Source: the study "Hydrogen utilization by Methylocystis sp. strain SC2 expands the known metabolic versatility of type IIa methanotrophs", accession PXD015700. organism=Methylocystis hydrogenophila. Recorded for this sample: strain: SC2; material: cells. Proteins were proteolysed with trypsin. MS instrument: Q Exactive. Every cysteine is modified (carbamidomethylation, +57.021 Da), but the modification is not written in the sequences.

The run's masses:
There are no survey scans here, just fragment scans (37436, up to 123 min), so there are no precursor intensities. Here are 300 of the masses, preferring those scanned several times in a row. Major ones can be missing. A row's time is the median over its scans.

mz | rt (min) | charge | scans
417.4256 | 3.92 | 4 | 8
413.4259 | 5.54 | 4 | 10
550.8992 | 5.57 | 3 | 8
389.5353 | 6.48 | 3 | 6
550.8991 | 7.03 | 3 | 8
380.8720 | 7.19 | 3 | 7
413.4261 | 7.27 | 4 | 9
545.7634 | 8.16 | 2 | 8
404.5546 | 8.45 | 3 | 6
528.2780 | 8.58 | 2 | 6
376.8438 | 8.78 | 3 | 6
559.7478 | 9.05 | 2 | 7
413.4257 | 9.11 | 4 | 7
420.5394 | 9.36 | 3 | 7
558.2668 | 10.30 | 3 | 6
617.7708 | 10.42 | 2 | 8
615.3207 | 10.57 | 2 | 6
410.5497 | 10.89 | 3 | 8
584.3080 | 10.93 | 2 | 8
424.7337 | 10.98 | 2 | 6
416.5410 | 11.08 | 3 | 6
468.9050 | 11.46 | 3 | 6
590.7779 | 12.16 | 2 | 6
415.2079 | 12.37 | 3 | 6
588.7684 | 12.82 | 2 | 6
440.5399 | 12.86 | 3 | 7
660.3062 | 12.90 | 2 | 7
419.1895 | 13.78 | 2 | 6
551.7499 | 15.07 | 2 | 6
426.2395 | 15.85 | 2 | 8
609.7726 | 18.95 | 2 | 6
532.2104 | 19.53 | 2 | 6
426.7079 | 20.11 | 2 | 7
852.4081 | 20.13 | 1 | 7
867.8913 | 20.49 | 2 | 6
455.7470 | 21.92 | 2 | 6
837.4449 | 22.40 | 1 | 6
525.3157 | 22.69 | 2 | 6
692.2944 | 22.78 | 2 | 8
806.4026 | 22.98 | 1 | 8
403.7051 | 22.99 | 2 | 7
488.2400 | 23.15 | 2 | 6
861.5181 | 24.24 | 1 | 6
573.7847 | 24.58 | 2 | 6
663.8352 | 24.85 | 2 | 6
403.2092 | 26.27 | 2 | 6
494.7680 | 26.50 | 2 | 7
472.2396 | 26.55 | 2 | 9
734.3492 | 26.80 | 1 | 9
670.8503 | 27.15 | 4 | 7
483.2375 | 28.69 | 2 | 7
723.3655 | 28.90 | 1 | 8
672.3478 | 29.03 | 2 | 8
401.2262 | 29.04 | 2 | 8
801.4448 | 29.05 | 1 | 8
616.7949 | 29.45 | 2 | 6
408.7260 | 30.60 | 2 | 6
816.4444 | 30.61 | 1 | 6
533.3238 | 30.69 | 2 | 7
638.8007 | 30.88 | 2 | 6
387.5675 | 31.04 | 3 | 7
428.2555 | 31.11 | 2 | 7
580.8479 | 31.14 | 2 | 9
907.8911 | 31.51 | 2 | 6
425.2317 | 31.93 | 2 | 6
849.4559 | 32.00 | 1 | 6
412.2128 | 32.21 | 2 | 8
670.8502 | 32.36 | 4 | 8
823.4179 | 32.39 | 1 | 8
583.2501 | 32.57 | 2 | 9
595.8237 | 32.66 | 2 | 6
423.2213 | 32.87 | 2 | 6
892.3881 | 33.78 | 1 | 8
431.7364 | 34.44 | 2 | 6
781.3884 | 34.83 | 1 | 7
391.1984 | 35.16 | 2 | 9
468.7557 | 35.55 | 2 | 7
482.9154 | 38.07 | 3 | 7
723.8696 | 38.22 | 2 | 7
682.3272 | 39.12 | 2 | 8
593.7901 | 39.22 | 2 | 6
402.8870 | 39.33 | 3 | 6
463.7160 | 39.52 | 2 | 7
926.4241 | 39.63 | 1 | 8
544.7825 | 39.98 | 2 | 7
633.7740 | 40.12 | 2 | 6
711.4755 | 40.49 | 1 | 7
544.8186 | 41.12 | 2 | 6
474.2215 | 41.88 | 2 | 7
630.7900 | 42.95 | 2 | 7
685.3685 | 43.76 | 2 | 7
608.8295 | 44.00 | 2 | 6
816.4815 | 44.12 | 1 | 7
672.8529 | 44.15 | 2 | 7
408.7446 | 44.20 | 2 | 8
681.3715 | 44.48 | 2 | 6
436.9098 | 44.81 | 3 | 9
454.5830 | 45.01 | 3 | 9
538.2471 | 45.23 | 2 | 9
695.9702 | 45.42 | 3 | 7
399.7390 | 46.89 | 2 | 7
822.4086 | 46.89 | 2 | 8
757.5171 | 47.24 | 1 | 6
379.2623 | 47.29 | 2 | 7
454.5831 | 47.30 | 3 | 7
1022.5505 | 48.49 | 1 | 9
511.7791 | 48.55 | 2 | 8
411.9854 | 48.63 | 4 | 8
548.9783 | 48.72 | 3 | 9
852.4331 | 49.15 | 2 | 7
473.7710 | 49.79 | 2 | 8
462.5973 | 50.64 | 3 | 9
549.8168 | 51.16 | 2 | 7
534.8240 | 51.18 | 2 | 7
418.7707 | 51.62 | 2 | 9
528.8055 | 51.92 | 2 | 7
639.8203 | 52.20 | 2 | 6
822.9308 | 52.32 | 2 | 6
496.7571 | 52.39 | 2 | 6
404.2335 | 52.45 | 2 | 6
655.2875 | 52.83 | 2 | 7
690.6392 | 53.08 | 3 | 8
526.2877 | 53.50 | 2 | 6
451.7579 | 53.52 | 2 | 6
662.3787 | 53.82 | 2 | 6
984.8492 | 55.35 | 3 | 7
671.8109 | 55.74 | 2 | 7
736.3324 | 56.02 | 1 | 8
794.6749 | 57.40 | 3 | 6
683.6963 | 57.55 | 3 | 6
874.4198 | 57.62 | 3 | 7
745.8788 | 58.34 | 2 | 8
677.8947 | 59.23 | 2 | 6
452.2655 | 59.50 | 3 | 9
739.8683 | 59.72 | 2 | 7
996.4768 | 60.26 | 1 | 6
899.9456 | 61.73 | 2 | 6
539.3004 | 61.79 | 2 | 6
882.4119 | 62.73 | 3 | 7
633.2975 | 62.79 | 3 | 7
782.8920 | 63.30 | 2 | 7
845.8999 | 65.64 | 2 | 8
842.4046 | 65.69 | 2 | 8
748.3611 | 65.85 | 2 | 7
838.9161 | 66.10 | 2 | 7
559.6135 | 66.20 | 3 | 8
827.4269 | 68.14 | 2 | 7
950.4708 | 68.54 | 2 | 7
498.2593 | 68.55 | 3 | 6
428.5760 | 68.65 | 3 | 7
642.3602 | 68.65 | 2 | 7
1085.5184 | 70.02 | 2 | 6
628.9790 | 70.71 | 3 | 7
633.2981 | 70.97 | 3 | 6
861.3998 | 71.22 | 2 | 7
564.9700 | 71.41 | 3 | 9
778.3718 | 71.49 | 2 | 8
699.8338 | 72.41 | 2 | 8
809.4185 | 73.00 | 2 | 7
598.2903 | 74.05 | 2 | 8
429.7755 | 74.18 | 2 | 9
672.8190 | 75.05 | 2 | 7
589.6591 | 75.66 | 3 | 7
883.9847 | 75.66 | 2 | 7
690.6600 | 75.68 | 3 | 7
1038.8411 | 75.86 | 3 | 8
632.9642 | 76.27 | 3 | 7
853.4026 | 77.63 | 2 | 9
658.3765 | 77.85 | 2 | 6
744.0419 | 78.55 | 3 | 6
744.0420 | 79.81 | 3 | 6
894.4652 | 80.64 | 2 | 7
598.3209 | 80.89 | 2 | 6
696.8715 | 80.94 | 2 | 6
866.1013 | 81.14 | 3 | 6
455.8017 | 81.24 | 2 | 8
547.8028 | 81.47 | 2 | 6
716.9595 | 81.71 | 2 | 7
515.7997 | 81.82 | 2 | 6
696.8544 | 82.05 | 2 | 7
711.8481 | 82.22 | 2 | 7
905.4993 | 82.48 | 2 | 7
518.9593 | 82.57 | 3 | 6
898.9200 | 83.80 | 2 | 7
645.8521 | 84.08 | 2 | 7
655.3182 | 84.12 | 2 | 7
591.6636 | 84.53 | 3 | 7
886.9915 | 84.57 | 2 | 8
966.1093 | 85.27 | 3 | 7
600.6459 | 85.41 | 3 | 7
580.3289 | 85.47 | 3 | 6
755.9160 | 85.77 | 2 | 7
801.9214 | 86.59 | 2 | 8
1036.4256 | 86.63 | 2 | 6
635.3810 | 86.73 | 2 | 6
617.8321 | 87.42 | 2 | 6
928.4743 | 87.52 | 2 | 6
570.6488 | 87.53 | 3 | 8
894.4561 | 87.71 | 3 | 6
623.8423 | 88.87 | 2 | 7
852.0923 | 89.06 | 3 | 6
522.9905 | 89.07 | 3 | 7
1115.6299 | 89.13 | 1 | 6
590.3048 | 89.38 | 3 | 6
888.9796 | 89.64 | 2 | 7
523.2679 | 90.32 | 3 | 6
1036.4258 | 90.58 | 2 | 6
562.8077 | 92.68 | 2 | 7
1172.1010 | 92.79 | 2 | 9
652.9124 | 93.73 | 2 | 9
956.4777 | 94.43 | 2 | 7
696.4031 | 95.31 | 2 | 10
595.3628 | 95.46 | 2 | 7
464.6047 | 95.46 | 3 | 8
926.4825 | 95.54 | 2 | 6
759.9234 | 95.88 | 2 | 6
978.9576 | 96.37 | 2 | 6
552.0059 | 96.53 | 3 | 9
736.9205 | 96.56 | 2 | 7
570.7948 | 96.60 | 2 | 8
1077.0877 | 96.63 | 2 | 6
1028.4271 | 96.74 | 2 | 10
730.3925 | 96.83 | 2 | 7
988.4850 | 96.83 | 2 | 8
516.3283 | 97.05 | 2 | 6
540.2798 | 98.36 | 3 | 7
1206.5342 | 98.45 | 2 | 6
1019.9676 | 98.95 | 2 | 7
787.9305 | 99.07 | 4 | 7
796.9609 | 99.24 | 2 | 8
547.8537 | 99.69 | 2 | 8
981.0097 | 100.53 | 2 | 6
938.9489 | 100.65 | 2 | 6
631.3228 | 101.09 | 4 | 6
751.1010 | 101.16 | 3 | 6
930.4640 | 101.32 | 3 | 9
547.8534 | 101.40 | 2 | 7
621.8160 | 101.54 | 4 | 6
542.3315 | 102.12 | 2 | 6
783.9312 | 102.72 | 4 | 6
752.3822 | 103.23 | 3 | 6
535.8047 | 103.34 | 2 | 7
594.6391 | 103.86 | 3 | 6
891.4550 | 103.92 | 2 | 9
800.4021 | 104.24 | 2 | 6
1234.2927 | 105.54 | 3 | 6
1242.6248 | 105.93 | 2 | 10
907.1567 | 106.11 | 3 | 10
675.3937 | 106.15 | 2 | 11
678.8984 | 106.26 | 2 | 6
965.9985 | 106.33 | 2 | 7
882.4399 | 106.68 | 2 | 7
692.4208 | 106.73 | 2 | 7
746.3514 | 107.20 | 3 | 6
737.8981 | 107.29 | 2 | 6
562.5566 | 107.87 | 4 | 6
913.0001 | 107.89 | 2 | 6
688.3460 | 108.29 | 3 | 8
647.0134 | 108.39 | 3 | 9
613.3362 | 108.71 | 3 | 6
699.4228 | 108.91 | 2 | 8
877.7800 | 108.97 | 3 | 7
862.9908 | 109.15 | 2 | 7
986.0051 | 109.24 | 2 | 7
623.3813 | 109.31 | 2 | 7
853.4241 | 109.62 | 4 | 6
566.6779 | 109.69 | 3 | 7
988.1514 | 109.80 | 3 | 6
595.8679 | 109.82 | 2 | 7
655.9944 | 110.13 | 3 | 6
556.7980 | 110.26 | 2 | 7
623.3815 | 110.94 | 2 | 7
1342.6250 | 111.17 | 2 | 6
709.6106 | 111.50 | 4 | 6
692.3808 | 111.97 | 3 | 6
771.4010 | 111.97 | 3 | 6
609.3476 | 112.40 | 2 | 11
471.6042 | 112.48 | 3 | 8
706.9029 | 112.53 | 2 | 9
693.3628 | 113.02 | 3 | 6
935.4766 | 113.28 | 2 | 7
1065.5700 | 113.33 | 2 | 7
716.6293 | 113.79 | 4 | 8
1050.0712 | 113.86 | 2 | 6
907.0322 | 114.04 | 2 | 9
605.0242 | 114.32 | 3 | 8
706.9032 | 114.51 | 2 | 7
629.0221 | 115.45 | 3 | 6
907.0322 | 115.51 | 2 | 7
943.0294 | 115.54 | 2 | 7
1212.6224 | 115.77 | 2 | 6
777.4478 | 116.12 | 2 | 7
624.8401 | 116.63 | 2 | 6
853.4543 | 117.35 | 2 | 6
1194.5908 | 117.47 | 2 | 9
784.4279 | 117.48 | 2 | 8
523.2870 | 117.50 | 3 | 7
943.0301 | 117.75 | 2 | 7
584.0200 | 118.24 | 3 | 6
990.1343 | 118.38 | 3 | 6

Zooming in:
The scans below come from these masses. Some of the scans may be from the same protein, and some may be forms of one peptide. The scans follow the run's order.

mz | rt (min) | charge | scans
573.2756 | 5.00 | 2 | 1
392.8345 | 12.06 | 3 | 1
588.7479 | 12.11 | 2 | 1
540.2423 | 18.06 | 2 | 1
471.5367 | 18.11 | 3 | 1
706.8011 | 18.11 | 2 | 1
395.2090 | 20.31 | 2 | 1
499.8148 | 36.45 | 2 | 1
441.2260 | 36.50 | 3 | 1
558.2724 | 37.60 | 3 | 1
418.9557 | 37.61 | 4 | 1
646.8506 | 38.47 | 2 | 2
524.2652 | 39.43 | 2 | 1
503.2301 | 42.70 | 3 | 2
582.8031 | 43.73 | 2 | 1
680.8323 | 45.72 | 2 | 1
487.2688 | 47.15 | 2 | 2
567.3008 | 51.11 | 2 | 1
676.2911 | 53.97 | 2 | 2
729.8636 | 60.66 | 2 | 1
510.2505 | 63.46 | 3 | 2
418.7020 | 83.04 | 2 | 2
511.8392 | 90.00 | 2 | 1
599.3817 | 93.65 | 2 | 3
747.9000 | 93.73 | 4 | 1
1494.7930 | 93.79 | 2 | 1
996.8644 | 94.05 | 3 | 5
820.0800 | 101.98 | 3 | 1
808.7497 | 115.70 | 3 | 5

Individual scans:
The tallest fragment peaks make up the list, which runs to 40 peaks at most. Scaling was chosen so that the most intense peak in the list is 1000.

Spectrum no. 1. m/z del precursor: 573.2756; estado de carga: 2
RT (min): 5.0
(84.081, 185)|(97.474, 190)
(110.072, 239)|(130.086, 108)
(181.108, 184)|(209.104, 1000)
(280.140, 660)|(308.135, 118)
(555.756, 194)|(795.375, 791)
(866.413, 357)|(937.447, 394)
Assignment: none found

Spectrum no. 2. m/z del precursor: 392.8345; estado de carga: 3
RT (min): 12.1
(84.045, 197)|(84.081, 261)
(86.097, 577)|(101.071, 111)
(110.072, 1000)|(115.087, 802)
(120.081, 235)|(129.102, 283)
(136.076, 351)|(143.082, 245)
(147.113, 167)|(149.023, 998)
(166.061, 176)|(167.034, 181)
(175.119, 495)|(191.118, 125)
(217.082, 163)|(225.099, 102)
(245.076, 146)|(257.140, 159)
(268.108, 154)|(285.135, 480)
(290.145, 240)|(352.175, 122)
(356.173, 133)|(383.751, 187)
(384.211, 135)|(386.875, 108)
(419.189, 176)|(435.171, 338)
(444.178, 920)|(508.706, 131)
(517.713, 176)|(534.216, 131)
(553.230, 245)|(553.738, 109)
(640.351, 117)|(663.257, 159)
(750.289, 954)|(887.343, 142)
Assignment: AAFHSEDEDR
Match probability: 0.99
Source protein: Dihydroorotase (F7D13_10965, A0ABX6EJD7, Methylocystis rosea)
Annotation: 84.05 immonium E-H2O, 110.07 immonium H, 115.09 a2, 120.08 immonium F, 143.08 b2, 175.12 y1, 217.08 int SE, 225.10 int HS, 245.08 int ED, 257.14 int FH-CO, 285.14 int FH, 290.15 b3, 356.17 int AFH, 419.19 y3, 435.17 b8-H2O++, 444.18 b8++, 508.71 y8-H2O++, 517.71 y8++, 534.22 y4, 553.23 y9++, 663.26 y5, 750.29 y6, 887.34 b8

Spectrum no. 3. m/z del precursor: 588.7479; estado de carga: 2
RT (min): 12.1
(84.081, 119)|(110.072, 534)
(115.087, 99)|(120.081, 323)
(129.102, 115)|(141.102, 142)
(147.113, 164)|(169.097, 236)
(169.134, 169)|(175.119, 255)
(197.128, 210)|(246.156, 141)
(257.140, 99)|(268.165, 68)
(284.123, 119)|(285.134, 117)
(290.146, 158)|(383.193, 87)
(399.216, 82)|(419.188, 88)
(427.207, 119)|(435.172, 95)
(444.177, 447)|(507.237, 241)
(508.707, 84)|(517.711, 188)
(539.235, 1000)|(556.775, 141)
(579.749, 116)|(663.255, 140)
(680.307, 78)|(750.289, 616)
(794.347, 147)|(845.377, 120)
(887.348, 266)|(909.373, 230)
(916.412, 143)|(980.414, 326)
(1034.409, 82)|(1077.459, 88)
Same neutral mass as scan 2, in a different charge state and at about the same time. Recurring here: scan 2's b3, b8, b8++, y1, y3, y5, y6 and y8++.
Assignment: AAFHSEDEDR
Match probability: 0.99
Source protein: Dihydroorotase (F7D13_10965, A0ABX6EJD7, Methylocystis rosea)
Annotation: 110.07 immonium H, 115.09 a2, 120.08 immonium F, 175.12 y1, 257.14 int FH-CO, 285.13 int FH, 290.15 b3, 399.22 a4, 419.19 y3, 427.21 b4, 435.17 b8-H2O++, 444.18 b8++, 508.71 y8-H2O++, 517.71 y8++, 579.75 p-H2O++, 663.26 y5, 750.29 y6, 887.35 b8, 1034.41 y8
Likely also present: VPADNAM(ox)SEAR (2+), giving 197.13 b2, 246.16 y2, 268.17 b3, 383.19 b4, 794.35 y7, 909.37 y8, 1077.46 y10

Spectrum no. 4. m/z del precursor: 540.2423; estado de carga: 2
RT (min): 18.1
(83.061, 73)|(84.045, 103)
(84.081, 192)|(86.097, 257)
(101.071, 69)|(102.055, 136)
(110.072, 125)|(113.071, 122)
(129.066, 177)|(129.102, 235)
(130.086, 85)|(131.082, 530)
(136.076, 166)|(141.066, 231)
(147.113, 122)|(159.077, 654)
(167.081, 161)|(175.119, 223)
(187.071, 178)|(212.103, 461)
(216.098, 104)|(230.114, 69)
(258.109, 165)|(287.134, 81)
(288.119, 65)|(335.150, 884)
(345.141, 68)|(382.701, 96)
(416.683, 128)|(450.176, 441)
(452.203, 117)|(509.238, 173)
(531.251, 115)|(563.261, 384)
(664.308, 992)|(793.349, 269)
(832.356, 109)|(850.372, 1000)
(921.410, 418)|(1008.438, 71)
Assignment: ASAGETIDCR
Match probability: 0.99
Source protein: Dihydroorotase (F7D13_10965, A0ABX6EJD7, Methylocystis rosea)
Annotation: 84.05 immonium E-H2O, 86.10 immonium L/I, 101.07 int AG-CO, 102.06 immonium E, 129.07 int AG, 131.08 a2, 141.07 b2-H2O, 159.08 b2, 175.12 y1, 187.07 int GE, 212.10 b3-H2O, 216.10 int SAG, 230.11 b3, 258.11 int AGE, 287.13 b4, 288.12 int GET, 335.15 y2, 345.14 int SAGE, 416.68 y7-H2O++, 450.18 y3, 452.20 y8-H2O++, 563.26 y4, 664.31 y5, 793.35 y6, 832.36 y7-H2O, 850.37 y7, 921.41 y8, 1008.44 y9

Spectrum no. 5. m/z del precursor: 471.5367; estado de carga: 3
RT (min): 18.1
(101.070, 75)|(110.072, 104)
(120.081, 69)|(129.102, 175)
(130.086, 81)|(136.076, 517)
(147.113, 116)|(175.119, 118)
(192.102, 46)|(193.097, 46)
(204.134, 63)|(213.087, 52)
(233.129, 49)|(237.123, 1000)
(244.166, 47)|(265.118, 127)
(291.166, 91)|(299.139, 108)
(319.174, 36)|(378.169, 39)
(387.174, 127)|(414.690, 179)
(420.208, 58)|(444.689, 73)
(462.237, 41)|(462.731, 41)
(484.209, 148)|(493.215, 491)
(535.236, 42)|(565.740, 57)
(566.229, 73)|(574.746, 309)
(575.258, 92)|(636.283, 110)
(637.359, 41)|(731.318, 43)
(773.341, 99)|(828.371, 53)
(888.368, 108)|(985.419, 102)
Assignment: TYYPDHTDESGK
Match probability: 0.99
Source protein: EVE domain-containing protein (F7D13_05220, A0ABX6EHQ2, Methylocystis rosea)
Annotation: 110.07 immonium H, 129.10 y1-H2O, 130.09 y1-NH3, 136.08 immonium Y, 147.11 y1, 204.13 y2, 213.09 int PD, 237.12 a2, 265.12 b2, 291.17 y3, 378.17 y7-H2O++, 387.17 y7++, 420.21 y4, 444.69 y8++, 484.21 y9-H2O++, 493.22 y9++, 535.24 y5, 565.74 y10-H2O++, 566.23 y10-NH3++, 574.75 y10++, 636.28 y6, 773.34 y7, 888.37 y8, 985.42 y9

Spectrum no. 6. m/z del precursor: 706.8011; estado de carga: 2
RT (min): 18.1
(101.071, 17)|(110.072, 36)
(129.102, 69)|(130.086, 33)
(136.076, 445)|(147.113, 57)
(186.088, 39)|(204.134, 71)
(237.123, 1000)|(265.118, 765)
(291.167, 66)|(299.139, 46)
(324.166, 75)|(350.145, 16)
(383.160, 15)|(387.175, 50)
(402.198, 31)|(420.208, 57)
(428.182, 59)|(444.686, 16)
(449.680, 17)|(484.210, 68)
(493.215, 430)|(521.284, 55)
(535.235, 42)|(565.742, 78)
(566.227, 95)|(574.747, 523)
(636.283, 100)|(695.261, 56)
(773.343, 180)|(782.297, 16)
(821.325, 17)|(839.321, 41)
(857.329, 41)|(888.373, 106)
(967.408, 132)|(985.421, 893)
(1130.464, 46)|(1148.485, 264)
The same neutral mass as scan 5, at another charge and at about the same time. Shared peaks include scan 5's y6, y7, y7++, y8, y8++, y9, y9++ and y10++.
Assignment: TYYPDHTDESGK
Match probability: 0.99
Source protein: EVE domain-containing protein (F7D13_05220, A0ABX6EHQ2, Methylocystis rosea)
Annotation: 110.07 immonium H, 129.10 y1-H2O, 130.09 y1-NH3, 136.08 immonium Y, 147.11 y1, 204.13 y2, 237.12 a2, 265.12 b2, 291.17 y3, 350.15 int PDH, 387.18 y7++, 402.20 y4-H2O, 420.21 y4, 428.18 b3, 444.69 y8++, 484.21 y9-H2O++, 493.22 y9++, 535.24 y5, 565.74 y10-H2O++, 574.75 y10++, 636.28 y6, 695.26 int PDHTDE, 773.34 y7, 888.37 y8, 967.41 y9-H2O, 985.42 y9, 1148.49 y10

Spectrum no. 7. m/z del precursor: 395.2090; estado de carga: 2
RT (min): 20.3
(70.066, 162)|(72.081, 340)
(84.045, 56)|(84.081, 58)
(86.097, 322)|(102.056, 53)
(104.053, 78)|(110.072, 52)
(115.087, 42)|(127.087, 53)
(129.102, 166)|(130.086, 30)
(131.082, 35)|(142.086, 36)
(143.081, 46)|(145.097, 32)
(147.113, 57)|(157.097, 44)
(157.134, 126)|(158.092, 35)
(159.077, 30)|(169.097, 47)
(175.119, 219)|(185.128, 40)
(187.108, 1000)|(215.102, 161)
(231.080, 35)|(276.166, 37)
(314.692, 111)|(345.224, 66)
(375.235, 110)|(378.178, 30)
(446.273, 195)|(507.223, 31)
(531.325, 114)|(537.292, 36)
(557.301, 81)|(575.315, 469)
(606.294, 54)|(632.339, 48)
Assignment: DVETAVR
Match probability: 0.60
Alternatives: DVEALSR [0.15]; none of these [0.25]
Another sequence also explains some of the peaks.
Source protein: Dihydroorotase (F7D13_10965, A0ABX6EJD7, Methylocystis rosea), if the peptide is right
Annotation (best match): 72.08 immonium V, 84.05 immonium E-H2O, 102.06 immonium E, 158.09 y1-NH3, 175.12 y1, 187.11 a2, 215.10 b2, 345.22 y3, 446.27 y4, 557.30 y5-H2O, 575.32 y5

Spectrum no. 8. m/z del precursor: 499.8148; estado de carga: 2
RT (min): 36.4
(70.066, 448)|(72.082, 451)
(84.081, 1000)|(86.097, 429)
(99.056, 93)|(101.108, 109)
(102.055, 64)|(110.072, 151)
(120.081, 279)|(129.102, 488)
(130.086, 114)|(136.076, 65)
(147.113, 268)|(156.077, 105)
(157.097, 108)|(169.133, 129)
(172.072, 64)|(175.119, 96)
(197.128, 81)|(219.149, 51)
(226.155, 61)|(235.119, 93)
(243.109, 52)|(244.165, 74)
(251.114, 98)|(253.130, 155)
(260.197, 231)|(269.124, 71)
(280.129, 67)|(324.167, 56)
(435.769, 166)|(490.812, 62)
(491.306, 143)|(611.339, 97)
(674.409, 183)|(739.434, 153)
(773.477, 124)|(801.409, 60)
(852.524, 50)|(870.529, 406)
Assignment: KPVTLAEIK
Match probability: 0.99
Source protein: EVE domain-containing protein (F7D13_05220, A0ABX6EHQ2, Methylocystis rosea)
Annotation: 70.07 immonium P, 72.08 immonium V, 84.08 immonium K-NH3, 86.10 immonium L/I, 101.11 a1, 102.06 immonium E, 129.10 y1-H2O, 130.09 y1-NH3, 147.11 y1, 169.13 int PV-CO, 197.13 int PV, 226.16 b2, 260.20 y2, 435.77 y8++, 490.81 p-H2O++, 491.31 p-NH3++, 611.34 int PVTLAE, 674.41 y6, 739.43 b7, 773.48 y7, 852.52 b8, 870.53 y8

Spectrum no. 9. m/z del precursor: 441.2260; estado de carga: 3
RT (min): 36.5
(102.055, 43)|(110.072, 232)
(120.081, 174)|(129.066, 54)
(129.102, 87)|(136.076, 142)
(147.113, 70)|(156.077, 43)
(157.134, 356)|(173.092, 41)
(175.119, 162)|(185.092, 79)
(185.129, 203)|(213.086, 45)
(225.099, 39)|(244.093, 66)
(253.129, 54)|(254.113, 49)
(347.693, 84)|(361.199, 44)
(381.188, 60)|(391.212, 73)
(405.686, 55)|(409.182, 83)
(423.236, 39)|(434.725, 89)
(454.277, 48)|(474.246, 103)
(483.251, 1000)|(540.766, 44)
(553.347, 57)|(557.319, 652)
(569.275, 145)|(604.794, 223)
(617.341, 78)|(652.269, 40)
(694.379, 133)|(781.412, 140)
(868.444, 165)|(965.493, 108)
Assignment: IAGDPSSHPVWR
Match probability: 0.99
Source protein: Dihydroorotase (F7D13_10965, A0ABX6EJD7, Methylocystis rosea)
Annotation: 110.07 immonium H, 129.07 int AG, 157.13 a2, 175.12 y1, 185.09 int PS, 185.13 b2, 213.09 int DP, 225.10 int SH, 244.09 int AGD, 347.69 y5++, 361.20 y2, 391.21 y6++, 409.18 int PSSH, 434.73 y7++, 474.25 y8-H2O++, 483.25 y8++, 540.77 y9++, 557.32 y4, 569.28 y10++, 604.79 y11++, 694.38 y5, 781.41 y6, 868.44 y7, 965.49 y8

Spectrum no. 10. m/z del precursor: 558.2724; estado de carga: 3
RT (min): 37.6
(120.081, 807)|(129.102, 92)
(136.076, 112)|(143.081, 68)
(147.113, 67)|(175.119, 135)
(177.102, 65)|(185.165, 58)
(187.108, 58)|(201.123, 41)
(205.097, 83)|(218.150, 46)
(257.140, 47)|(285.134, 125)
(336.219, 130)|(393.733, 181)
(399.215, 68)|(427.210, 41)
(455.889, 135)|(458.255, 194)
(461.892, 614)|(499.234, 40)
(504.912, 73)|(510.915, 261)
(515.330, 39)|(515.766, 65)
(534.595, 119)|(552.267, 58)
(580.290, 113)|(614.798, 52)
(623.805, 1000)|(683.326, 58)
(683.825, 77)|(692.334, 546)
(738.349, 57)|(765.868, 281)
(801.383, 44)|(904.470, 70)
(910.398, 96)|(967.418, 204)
Compared with scan 2, this peptide measures about 496.31 Da heavier. Shared peaks include that scan's b2 and y1. Shifted by that mass, divided by the ion's charge: scan 2's y8++ to 765.87 (y12++ here), y9++ to 801.38 (y13++ here).
Assignment: AAFHSEDEDRLNLR
Match probability: 0.99
Source protein: Dihydroorotase (F7D13_10965, A0ABX6EJD7, Methylocystis rosea)
Annotation: 120.08 immonium F, 143.08 b2, 175.12 y1, 257.14 int FH-CO, 285.13 int FH, 336.22 y5++, 393.73 y6++, 399.22 a4, 427.21 b4, 458.26 y7++, 461.89 y11+++, 510.92 y12+++, 515.33 y4, 515.77 y8++, 534.60 y13+++, 552.27 p-H2O+++, 580.29 y9++, 614.80 y10-H2O++, 623.81 y10++, 683.33 y11-H2O++, 683.83 y11-NH3++, 692.33 y11++, 765.87 y12++, 801.38 y13++

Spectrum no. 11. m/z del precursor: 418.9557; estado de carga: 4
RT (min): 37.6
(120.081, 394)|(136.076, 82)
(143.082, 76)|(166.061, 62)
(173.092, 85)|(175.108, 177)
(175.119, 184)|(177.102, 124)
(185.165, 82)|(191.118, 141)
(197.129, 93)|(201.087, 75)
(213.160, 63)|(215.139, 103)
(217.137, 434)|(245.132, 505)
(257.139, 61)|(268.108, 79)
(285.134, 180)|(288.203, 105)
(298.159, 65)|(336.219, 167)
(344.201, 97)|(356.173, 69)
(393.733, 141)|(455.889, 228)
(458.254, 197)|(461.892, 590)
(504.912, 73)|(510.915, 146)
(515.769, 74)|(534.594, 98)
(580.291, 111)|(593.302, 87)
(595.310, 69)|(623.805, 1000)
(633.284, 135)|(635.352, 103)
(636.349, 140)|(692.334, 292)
Same neutral mass as scan 10, at another charge and at about the same time. Shared peaks include scan 10's y7++, y8++, y9++, y10++, y11++, y11+++, y12+++ and y13+++.
Assignment: AAFHSEDEDRLNLR
Match probability: 0.99
Source protein: Dihydroorotase (F7D13_10965, A0ABX6EJD7, Methylocystis rosea)
Annotation: 120.08 immonium F, 143.08 b2, 175.12 y1, 257.14 int FH-CO, 285.13 int FH, 288.20 y2, 336.22 y5++, 356.17 int AFH, 393.73 y6++, 458.25 y7++, 461.89 y11+++, 510.92 y12+++, 515.77 y8++, 534.59 y13+++, 580.29 y9++, 623.81 y10++, 692.33 y11++

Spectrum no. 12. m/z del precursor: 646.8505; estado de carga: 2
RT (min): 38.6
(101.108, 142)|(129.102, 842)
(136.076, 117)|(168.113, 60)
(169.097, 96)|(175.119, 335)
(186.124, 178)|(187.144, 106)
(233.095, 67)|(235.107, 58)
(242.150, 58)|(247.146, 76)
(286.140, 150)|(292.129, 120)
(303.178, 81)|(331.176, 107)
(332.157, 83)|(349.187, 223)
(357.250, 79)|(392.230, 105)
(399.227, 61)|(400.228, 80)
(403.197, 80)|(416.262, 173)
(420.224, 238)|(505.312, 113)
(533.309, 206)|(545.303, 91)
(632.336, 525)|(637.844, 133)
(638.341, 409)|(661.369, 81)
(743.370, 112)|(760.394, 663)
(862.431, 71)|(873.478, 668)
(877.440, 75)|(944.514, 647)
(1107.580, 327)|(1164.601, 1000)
Assignment: KGYALQSELQR
Match probability: 0.99
Source protein: SH3 domain-containing protein (F7D13_00035, A0ABX6EDG2, Methylocystis rosea)
Annotation: 101.11 a1, 136.08 immonium Y, 168.11 b2-H2O, 169.10 b2-NH3, 175.12 y1, 186.12 b2, 235.11 int YA, 242.15 int LQ, 292.13 int GYA, 303.18 y2, 331.18 b3-H2O, 332.16 b3-NH3, 349.19 b3, 392.23 a4, 403.20 b4-NH3, 416.26 y3, 420.22 b4, 505.31 a5, 533.31 b5, 545.30 y4, 632.34 y5, 637.84 p-H2O++, 638.34 p-NH3++, 661.37 b6, 743.37 y6-NH3, 760.39 y6, 873.48 y7, 877.44 b8, 944.51 y8, 1107.58 y9, 1164.60 y10

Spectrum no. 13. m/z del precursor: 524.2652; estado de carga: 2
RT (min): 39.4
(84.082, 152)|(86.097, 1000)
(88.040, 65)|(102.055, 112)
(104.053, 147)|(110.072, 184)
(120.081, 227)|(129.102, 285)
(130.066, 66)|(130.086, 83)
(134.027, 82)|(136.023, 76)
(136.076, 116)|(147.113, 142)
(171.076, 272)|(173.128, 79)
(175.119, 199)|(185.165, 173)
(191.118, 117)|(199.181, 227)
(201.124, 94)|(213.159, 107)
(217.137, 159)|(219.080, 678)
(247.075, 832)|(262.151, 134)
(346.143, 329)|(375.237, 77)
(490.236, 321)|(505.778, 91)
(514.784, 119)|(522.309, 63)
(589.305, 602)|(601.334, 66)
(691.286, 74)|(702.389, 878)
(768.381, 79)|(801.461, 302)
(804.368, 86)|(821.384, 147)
Assignment: DMVLVNNSR
Match probability: 0.99
Source protein: EVE domain-containing protein (F7D13_05220, A0ABX6EHQ2, Methylocystis rosea)
Annotation: 86.10 immonium L/I, 88.04 a1, 104.05 immonium M, 175.12 y1, 185.17 int VL-CO, 213.16 int VL, 219.08 a2, 247.08 b2, 262.15 y2, 346.14 b3, 490.24 y4, 589.31 y5, 702.39 y6, 801.46 y7

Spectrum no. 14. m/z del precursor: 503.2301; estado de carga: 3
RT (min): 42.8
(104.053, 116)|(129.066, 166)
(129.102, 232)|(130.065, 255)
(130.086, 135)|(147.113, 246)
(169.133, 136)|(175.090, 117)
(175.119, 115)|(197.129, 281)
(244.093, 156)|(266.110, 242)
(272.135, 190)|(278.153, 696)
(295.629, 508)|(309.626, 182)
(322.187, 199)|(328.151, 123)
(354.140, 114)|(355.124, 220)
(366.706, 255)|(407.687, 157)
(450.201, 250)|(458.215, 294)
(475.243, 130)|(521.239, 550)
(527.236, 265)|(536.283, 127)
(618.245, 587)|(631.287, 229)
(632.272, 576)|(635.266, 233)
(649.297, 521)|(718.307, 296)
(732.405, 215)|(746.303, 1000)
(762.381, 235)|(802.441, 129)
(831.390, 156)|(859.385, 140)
Assignment: RDWCQIQAGDMK
Match probability: 0.99
Source protein: SH3 domain-containing protein (F7D13_00035, A0ABX6EDG2, Methylocystis rosea)
Annotation: 104.05 immonium M, 129.07 int AG, 129.10 y1-H2O, 130.09 y1-NH3, 147.11 y1, 244.09 int AGD, 272.14 b2, 278.15 y2, 309.63 b4++, 450.20 y4, 458.22 b3, 521.24 y5, 618.25 b4, 631.29 y6-H2O, 632.27 y6-NH3, 649.30 y6, 718.31 a5, 746.30 b5, 762.38 y7, 831.39 a6, 859.39 b6

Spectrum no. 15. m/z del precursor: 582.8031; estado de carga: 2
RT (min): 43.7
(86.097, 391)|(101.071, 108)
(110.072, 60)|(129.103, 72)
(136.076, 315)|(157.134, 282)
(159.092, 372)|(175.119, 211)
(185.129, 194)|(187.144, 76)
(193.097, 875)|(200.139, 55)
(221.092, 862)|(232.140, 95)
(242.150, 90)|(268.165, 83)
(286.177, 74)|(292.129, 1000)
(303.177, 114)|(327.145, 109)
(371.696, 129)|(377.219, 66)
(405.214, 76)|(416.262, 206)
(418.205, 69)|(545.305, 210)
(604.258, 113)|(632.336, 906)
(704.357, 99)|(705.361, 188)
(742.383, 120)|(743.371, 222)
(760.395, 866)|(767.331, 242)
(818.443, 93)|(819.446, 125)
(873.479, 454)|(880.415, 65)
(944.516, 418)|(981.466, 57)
Compared with scan 12, this peptide measures about 128.09 Da lighter. The peaks in common include scan 12's y1, y2, y3, y4, y5, y6, y7 and y8. Shifted by that mass: scan 12's b3 to 221.09 (b2 here), b4 to 292.13 (b3 here), b5 to 405.21 (b4 here).
Assignment: GYALQSELQR
Match probability: 0.99
Source protein: SH3 domain-containing protein (F7D13_00035, A0ABX6EDG2, Methylocystis rosea)
Annotation: 86.10 immonium L/I, 101.07 immonium Q, 136.08 immonium Y, 157.13 int AL-CO, 175.12 y1, 185.13 int AL, 193.10 a2, 221.09 b2, 242.15 int LQ, 292.13 b3, 303.18 y2, 371.70 y6-H2O++, 377.22 a4, 405.21 b4, 416.26 y3, 545.31 y4, 632.34 y5, 742.38 y6-H2O, 743.37 y6-NH3, 760.40 y6, 873.48 y7, 944.52 y8

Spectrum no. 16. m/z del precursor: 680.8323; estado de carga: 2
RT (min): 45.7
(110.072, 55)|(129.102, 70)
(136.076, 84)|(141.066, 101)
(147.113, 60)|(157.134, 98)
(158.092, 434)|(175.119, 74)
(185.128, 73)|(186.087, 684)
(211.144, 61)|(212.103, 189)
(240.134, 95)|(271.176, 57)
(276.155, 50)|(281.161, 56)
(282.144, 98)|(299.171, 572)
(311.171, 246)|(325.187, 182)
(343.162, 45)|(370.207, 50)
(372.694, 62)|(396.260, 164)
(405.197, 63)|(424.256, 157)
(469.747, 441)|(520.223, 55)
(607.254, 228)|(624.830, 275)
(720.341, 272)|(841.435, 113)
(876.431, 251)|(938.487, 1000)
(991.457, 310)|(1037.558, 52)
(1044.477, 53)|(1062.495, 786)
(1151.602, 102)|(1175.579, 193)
Assignment: none found
Part of the spectrum fits: IPNVPPHTVTMR (2+), giving 175.12 y1, 211.14 b2, 325.19 b3, 424.26 b4, 841.44 y7, 938.49 y8, 1037.56 y9, 1151.60 y10

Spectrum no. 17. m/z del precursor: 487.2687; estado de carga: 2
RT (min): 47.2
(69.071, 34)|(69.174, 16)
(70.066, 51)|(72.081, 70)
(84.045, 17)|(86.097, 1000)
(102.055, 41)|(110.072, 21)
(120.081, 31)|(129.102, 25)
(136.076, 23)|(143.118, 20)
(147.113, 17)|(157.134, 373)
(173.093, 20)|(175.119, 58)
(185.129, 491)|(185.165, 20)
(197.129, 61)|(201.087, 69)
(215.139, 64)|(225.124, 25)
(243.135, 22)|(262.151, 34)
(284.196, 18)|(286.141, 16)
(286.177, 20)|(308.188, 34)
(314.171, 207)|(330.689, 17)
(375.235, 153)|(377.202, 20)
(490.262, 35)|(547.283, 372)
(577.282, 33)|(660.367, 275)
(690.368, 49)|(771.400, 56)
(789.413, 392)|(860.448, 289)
Assignment: IAEIGDLSR
Match probability: 0.99
Source protein: Dihydroorotase (F7D13_10965, A0ABX6EJD7, Methylocystis rosea)
Annotation: 84.05 immonium E-H2O, 86.10 immonium L/I, 102.06 immonium E, 157.13 a2, 173.09 int AE-CO, 175.12 y1, 185.13 b2, 201.09 int AE, 215.14 int EI-CO, 225.12 int EI-H2O, 243.14 int EI, 262.15 y2, 286.14 int IGD, 286.18 a3, 314.17 b3, 330.69 y6++, 375.24 y3, 490.26 y4, 547.28 y5, 660.37 y6, 771.40 y7-H2O, 789.41 y7, 860.45 y8

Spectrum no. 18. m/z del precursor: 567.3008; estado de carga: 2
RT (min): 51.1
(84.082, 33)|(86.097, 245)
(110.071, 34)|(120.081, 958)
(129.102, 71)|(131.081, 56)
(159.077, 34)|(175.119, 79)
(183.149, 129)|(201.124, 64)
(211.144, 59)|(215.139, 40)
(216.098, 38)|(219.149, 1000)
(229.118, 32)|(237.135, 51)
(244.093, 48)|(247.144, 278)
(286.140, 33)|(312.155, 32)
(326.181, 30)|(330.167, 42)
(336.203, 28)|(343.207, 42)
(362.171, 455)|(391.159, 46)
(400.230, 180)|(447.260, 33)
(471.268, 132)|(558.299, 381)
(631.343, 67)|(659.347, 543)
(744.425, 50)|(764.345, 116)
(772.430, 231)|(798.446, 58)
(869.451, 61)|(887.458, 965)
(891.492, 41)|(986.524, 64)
Assignment: FVDLTSAGPAR
Match probability: 0.99
Source protein: Dihydroorotase (F7D13_10965, A0ABX6EJD7, Methylocystis rosea)
Annotation: 86.10 immonium L/I, 120.08 immonium F, 131.08 int SA-CO, 159.08 int SA, 175.12 y1, 201.12 int DL-CO, 215.14 int LT, 216.10 int SAG, 219.15 a2, 229.12 int DL, 247.14 b2, 312.16 int DLT-H2O, 326.18 y3-NH3, 330.17 int DLT, 343.21 y3, 362.17 b3, 400.23 y4, 471.27 y5, 558.30 y6, 659.35 y7, 772.43 y8, 869.45 y9-H2O, 887.46 y9, 986.52 y10

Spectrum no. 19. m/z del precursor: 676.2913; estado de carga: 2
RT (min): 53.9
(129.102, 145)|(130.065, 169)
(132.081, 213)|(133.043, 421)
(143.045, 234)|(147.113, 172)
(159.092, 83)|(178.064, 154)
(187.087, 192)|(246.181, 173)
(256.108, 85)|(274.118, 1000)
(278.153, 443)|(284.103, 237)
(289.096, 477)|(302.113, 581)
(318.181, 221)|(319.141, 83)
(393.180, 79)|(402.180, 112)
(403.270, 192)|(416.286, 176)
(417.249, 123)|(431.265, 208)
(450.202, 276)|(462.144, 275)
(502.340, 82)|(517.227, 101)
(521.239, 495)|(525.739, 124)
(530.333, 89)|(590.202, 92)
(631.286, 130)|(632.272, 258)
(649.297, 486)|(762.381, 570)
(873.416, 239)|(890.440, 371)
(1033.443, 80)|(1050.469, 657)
Compared with scan 14, the neutral mass is about 156.10 Da lighter. Shared peaks include scan 14's y1, y2, y4, y5, y6 and y7. Shifted by that mass: that scan's b3 to 302.11 (b2 here), b4 to 462.14 (b3 here), b5 to 590.20 (b4 here).
Assignment: DWCQIQAGDMK
Match probability: 0.99
Source protein: SH3 domain-containing protein (F7D13_00035, A0ABX6EDG2, Methylocystis rosea)
Annotation: 129.10 y1-H2O, 133.04 immonium C(cam), 147.11 y1, 159.09 immonium W, 274.12 a2, 278.15 y2, 284.10 b2-H2O, 289.10 int CQ, 302.11 b2, 393.18 y3, 402.18 int CQI, 450.20 y4, 462.14 b3, 517.23 y9-NH3++, 521.24 y5, 525.74 y9++, 590.20 b4, 631.29 y6-H2O, 632.27 y6-NH3, 649.30 y6, 762.38 y7, 873.42 y8-NH3, 890.44 y8, 1033.44 y9-NH3, 1050.47 y9

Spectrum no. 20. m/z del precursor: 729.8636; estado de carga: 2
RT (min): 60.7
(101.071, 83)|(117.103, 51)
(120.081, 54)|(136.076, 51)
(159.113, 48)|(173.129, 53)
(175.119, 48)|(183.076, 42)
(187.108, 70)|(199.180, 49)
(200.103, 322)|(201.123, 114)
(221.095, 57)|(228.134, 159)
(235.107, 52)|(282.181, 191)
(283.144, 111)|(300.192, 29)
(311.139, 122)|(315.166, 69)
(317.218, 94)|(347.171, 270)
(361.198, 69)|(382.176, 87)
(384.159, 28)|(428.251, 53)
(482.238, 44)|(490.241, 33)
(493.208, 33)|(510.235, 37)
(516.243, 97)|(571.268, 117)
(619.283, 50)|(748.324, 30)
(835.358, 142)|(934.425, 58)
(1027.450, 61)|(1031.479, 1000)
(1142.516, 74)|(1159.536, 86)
Assignment: no confident match

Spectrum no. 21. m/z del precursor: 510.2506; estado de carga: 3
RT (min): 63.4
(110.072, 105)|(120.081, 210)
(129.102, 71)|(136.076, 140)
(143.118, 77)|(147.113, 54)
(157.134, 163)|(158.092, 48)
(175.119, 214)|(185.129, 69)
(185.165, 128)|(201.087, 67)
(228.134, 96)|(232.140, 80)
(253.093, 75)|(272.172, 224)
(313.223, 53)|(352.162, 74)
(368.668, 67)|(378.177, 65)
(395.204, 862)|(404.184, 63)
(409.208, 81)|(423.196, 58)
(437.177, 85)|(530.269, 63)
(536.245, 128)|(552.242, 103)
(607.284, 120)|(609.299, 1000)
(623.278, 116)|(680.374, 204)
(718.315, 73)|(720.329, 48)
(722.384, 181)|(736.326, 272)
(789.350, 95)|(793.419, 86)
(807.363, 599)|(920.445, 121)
Assignment: unassigned

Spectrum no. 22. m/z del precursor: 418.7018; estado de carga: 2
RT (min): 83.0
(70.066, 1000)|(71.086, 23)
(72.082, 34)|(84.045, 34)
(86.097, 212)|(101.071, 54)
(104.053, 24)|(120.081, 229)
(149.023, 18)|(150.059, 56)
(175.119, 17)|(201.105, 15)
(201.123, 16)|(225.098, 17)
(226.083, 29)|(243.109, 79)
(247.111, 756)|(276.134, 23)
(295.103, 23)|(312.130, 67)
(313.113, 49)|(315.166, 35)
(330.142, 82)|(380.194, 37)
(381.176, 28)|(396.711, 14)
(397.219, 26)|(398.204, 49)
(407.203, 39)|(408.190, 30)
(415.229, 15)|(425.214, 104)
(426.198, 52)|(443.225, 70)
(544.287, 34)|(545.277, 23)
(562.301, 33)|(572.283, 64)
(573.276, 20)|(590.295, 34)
Assignment: QNSLFPM
Match probability: 0.98
Source protein: SH3 domain-containing protein (F7D13_00035, A0ABX6EDG2, Methylocystis rosea)
Annotation: 70.07 immonium P, 84.05 immonium Q-NH3, 86.10 immonium L/I, 101.07 a1, 104.05 immonium M, 120.08 immonium F, 150.06 y1, 201.12 int SL, 225.10 b2-H2O, 226.08 b2-NH3, 243.11 b2, 247.11 y2, 312.13 b3-H2O, 313.11 b3-NH3, 315.17 int NSL, 330.14 b3, 415.23 a4, 425.21 b4-H2O, 426.20 b4-NH3, 443.23 b4, 562.30 a5, 572.28 b5-H2O, 590.30 b5

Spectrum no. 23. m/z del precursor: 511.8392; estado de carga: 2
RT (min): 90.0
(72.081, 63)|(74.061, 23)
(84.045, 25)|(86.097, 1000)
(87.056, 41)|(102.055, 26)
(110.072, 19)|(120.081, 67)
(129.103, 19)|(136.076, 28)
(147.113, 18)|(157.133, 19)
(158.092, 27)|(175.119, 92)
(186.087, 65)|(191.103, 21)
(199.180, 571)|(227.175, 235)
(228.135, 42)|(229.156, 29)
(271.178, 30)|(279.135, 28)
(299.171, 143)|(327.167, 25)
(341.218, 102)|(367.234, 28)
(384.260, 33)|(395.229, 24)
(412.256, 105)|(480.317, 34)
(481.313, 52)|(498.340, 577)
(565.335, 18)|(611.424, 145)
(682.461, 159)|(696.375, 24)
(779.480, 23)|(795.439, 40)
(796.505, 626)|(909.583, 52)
Assignment: LLNAIPLLR
Match probability: 0.99
Source protein: FAD-dependent oxidoreductase (EHO51_04245, A0A3G8M3X4, Methylocystis rosea)
Annotation: 86.10 immonium L/I, 87.06 immonium N, 158.09 y1-NH3, 175.12 y1, 186.09 int NA, 199.18 a2, 227.18 b2, 228.14 int LN, 271.18 y2-NH3, 299.17 int LNA, 341.22 b3, 384.26 y3-NH3, 395.23 b4-NH3, 412.26 b4, 481.31 y4-NH3, 498.34 y4, 611.42 y5, 682.46 y6, 779.48 y7-NH3, 796.51 y7, 909.58 y8

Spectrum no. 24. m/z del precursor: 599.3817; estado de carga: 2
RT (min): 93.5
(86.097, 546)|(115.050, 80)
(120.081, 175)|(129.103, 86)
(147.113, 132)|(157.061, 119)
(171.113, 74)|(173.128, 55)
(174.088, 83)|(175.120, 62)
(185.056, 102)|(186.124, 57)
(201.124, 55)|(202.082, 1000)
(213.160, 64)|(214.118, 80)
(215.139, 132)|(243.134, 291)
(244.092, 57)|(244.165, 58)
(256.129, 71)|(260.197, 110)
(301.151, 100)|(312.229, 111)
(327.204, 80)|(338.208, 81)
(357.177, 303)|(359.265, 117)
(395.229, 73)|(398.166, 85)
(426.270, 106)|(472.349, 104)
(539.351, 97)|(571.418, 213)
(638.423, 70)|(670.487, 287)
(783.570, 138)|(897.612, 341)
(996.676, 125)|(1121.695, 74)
Assignment: SNVNLVVIVLK
Match probability: 0.99
Source protein: Invasion associated locus B family protein (EHO51_02910, A0A3G8M416, Methylocystis rosea)
Annotation: 86.10 immonium L/I, 129.10 y1-H2O, 147.11 y1, 174.09 a2, 185.06 b2-NH3, 186.12 int NV-CO, 202.08 b2, 213.16 int LV, 214.12 int NV, 260.20 y2, 301.15 b3, 312.23 int LVV, 327.20 int VNL, 359.27 y3, 398.17 b4-NH3, 426.27 int VNLV, 472.35 y4, 571.42 y5, 670.49 y6, 783.57 y7, 897.61 y8, 996.68 y9

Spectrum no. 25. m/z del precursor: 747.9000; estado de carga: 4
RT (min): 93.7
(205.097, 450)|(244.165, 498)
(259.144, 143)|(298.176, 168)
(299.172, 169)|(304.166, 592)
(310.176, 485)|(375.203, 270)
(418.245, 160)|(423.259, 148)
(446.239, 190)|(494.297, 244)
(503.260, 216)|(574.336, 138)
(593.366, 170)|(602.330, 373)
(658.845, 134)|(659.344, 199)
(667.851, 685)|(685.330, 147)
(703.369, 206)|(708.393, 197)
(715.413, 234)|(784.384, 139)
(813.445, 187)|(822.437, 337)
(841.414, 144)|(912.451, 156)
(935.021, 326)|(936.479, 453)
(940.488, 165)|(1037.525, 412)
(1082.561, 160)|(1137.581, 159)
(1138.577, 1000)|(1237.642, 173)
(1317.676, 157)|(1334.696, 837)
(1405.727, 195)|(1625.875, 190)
Assignment: GFVAAGVLGTQGNNVVVAPVTTNNDVAIYK
Match probability: 0.99
Source protein: SH3 domain-containing protein (F7D13_00035, A0ABX6EDG2, Methylocystis rosea)
Annotation: 205.10 b2, 298.18 int PVT, 299.17 int VAAG, 304.17 b3, 310.18 y2, 375.20 b4, 418.25 a5, 423.26 y3, 446.24 b5, 494.30 y4, 503.26 b6, 574.34 a7, 593.37 y5, 602.33 b7, 658.85 y12-H2O++, 659.34 y12-NH3++, 667.85 y12++, 703.37 y13++, 708.39 y6, 715.41 b8, 822.44 y7, 936.48 y8, 1037.53 y9, 1137.58 y22++, 1138.58 y10, 1237.64 y11, 1317.68 y12-NH3, 1334.70 y12, 1405.73 y13

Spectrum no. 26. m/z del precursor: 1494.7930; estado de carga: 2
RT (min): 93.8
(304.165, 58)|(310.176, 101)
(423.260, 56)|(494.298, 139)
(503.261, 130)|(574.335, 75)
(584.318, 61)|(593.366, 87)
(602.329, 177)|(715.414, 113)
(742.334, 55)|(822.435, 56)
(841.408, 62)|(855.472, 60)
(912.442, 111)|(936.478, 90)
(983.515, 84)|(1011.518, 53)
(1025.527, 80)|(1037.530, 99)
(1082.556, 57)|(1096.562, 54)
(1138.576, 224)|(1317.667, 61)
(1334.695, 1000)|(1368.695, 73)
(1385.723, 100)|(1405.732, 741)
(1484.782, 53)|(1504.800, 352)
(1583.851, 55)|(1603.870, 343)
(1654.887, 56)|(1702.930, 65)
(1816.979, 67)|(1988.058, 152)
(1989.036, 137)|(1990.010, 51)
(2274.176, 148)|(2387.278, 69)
The same neutral mass as scan 25, in a different charge state and at about the same time. The peaks in common include that scan's y4, y5, y7, y8, y9, y10, y12 and y13.
Assignment: GFVAAGVLGTQGNNVVVAPVTTNNDVAIYK
Match probability: 0.99
Source protein: SH3 domain-containing protein (F7D13_00035, A0ABX6EDG2, Methylocystis rosea)
Annotation: 304.17 b3, 310.18 y2, 423.26 y3, 494.30 y4, 503.26 b6, 574.34 a7, 584.32 b7-H2O, 593.37 y5, 602.33 b7, 715.41 b8, 822.44 y7, 855.47 b10-H2O, 936.48 y8, 1037.53 y9, 1138.58 y10, 1317.67 y12-NH3, 1334.70 y12, 1368.70 b15-NH3, 1385.72 b15, 1405.73 y13, 1484.78 b16, 1504.80 y14, 1583.85 b17, 1603.87 y15, 1654.89 b18, 1702.93 y16, 1816.98 y17, 1988.06 y19, 2274.18 y22

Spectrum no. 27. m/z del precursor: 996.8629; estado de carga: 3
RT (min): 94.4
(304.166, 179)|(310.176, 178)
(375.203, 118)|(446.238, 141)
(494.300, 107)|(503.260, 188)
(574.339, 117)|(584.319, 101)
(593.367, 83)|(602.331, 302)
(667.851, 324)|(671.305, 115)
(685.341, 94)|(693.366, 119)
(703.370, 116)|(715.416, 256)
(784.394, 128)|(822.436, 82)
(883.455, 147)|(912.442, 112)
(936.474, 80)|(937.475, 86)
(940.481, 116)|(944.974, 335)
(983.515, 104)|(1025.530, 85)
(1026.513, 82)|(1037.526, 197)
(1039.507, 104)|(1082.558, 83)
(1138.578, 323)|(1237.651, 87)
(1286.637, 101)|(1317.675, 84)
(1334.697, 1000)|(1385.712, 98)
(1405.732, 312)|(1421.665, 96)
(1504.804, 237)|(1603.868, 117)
The same neutral mass as scan 25, at another charge. The peaks in common include that scan's y8, y9, y10, y11, y12, y12++, y13 and y13++.
Assignment: GFVAAGVLGTQGNNVVVAPVTTNNDVAIYK
Match probability: 0.99
Source protein: SH3 domain-containing protein (F7D13_00035, A0ABX6EDG2, Methylocystis rosea)
Annotation: 304.17 b3, 310.18 y2, 375.20 b4, 446.24 b5, 494.30 y4, 503.26 b6, 574.34 a7, 584.32 b7-H2O, 593.37 y5, 602.33 b7, 667.85 y12++, 703.37 y13++, 715.42 b8, 822.44 y7, 936.47 y8, 937.48 y8 13C, 1037.53 y9, 1138.58 y10, 1237.65 y11, 1286.64 b14, 1317.68 y12-NH3, 1334.70 y12, 1385.71 b15, 1405.73 y13, 1504.80 y14, 1603.87 y15

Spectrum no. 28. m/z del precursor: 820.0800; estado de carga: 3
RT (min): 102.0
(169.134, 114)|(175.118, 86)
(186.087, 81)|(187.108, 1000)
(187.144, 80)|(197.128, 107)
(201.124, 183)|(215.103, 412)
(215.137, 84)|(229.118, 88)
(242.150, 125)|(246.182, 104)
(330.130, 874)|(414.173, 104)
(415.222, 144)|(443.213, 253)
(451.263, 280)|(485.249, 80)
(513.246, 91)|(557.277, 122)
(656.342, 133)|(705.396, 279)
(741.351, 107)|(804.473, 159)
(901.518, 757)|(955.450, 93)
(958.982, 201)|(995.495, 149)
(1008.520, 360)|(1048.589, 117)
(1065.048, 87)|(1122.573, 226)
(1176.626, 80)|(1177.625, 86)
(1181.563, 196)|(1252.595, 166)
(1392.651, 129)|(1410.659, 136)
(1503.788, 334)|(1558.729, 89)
Assignment: unidentified

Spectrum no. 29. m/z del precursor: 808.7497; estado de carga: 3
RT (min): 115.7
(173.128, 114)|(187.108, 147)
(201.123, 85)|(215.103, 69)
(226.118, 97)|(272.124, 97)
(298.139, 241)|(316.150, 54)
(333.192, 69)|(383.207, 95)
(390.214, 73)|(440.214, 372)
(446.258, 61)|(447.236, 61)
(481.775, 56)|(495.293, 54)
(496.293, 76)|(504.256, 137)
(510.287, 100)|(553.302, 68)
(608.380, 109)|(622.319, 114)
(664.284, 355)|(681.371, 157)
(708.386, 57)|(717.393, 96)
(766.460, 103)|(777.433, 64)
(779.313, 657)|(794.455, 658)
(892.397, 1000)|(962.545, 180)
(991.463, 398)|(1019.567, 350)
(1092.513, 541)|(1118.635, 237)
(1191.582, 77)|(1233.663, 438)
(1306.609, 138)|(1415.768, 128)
Assignment: WPVIGQLPAGVDVTVLDCGGGWK
Match probability: 0.85
Alternatives: PWVIGQLPAGVDVTVLDCGGGWK [0.15]
These differ by one swap of neighbours.
Source protein: SH3 domain-containing protein (F7D13_00035, A0ABX6EDG2, Methylocystis rosea)
Annotation (best match): 173.13 int VT-CO, 187.11 int VD-CO, 201.12 int VT, 215.10 int VD, 226.12 int PAG, 272.12 int GVD, 298.14 int DVT-H2O, 316.15 int DVT, 333.19 y2, 383.21 b3, 390.21 y3, 440.21 int PAGVD, 447.24 y4, 495.29 int PVIGQ, 496.29 b4, 504.26 y5, 608.38 int PVIGQL, 664.28 y6, 681.37 b6, 766.46 a7, 777.43 b7-NH3, 779.31 y7, 794.46 b7, 892.40 y8, 962.55 b9, 991.46 y9, 1019.57 b10, 1092.51 y10, 1118.64 b11, 1191.58 y11, 1233.66 b12, 1306.61 y12, 1415.77 b14-H2O

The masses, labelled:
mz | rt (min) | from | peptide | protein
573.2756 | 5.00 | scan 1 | not assigned | -
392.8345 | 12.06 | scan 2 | AAFHSEDEDR | Dihydroorotase (A0ABX6EJD7)
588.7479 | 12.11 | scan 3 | AAFHSEDEDR | Dihydroorotase (A0ABX6EJD7)
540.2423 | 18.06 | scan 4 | ASAGETIDCR | Dihydroorotase (A0ABX6EJD7)
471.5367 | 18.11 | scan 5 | TYYPDHTDESGK | EVE domain-containing protein (A0ABX6EHQ2)
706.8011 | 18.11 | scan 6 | TYYPDHTDESGK | EVE domain-containing protein (A0ABX6EHQ2)
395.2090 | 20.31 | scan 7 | DVETAVR (uncertain) | Dihydroorotase (A0ABX6EJD7), if the peptide is right
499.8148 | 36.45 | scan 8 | KPVTLAEIK | EVE domain-containing protein (A0ABX6EHQ2)
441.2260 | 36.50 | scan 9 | IAGDPSSHPVWR | Dihydroorotase (A0ABX6EJD7)
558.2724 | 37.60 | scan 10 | AAFHSEDEDRLNLR | Dihydroorotase (A0ABX6EJD7)
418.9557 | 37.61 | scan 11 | AAFHSEDEDRLNLR | Dihydroorotase (A0ABX6EJD7)
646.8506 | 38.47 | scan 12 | KGYALQSELQR | SH3 domain-containing protein (A0ABX6EDG2)
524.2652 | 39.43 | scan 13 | DMVLVNNSR | EVE domain-containing protein (A0ABX6EHQ2)
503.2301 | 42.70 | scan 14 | RDWCQIQAGDMK | SH3 domain-containing protein (A0ABX6EDG2)
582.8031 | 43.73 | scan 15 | GYALQSELQR | SH3 domain-containing protein (A0ABX6EDG2)
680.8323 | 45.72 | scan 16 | not assigned | -
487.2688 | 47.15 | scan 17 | IAEIGDLSR | Dihydroorotase (A0ABX6EJD7)
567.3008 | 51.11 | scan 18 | FVDLTSAGPAR | Dihydroorotase (A0ABX6EJD7)
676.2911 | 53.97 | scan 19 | DWCQIQAGDMK | SH3 domain-containing protein (A0ABX6EDG2)
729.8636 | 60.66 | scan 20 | not assigned | -
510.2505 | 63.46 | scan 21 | not assigned | -
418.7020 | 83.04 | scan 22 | QNSLFPM | SH3 domain-containing protein (A0ABX6EDG2)
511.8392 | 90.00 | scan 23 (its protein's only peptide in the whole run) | LLNAIPLLR | FAD-dependent oxidoreductase (A0A3G8M3X4) (rests on one peptide)
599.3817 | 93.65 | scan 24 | SNVNLVVIVLK | Invasion associated locus B family protein (A0A3G8M416)
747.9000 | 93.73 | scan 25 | GFVAAGVLGTQGNNVVVAPVTTNNDVAIYK | SH3 domain-containing protein (A0ABX6EDG2)
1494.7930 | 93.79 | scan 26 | GFVAAGVLGTQGNNVVVAPVTTNNDVAIYK | SH3 domain-containing protein (A0ABX6EDG2)
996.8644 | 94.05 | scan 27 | GFVAAGVLGTQGNNVVVAPVTTNNDVAIYK | SH3 domain-containing protein (A0ABX6EDG2)
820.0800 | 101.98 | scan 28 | not assigned | -
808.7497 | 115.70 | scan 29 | WPVIGQLPAGVDVTVLDCGGGWK | SH3 domain-containing protein (A0ABX6EDG2)

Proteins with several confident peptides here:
- Scans 2, 3, 4, 9, 10, 11, 17 and 18: 6 peptides of Dihydroorotase (F7D13_10965, A0ABX6EJD7, Methylocystis rosea). These scans cover residues 32-50, 178-191, 196-207 and 348-358 of its 441 residues. Scan 7 may belong here too.
- Scans 5, 6, 8 and 13: 3 peptides of EVE domain-containing protein (F7D13_05220, A0ABX6EHQ2, Methylocystis rosea). These scans cover residues 69-80, 94-102 and 109-117 of its 139 residues.
- Scans 12, 14, 15, 19, 22, 25, 26, 27 and 29: 7 peptides of SH3 domain-containing protein (F7D13_00035, A0ABX6EDG2, Methylocystis rosea). These scans cover residues 38-102 and 143-160 of its 160 residues.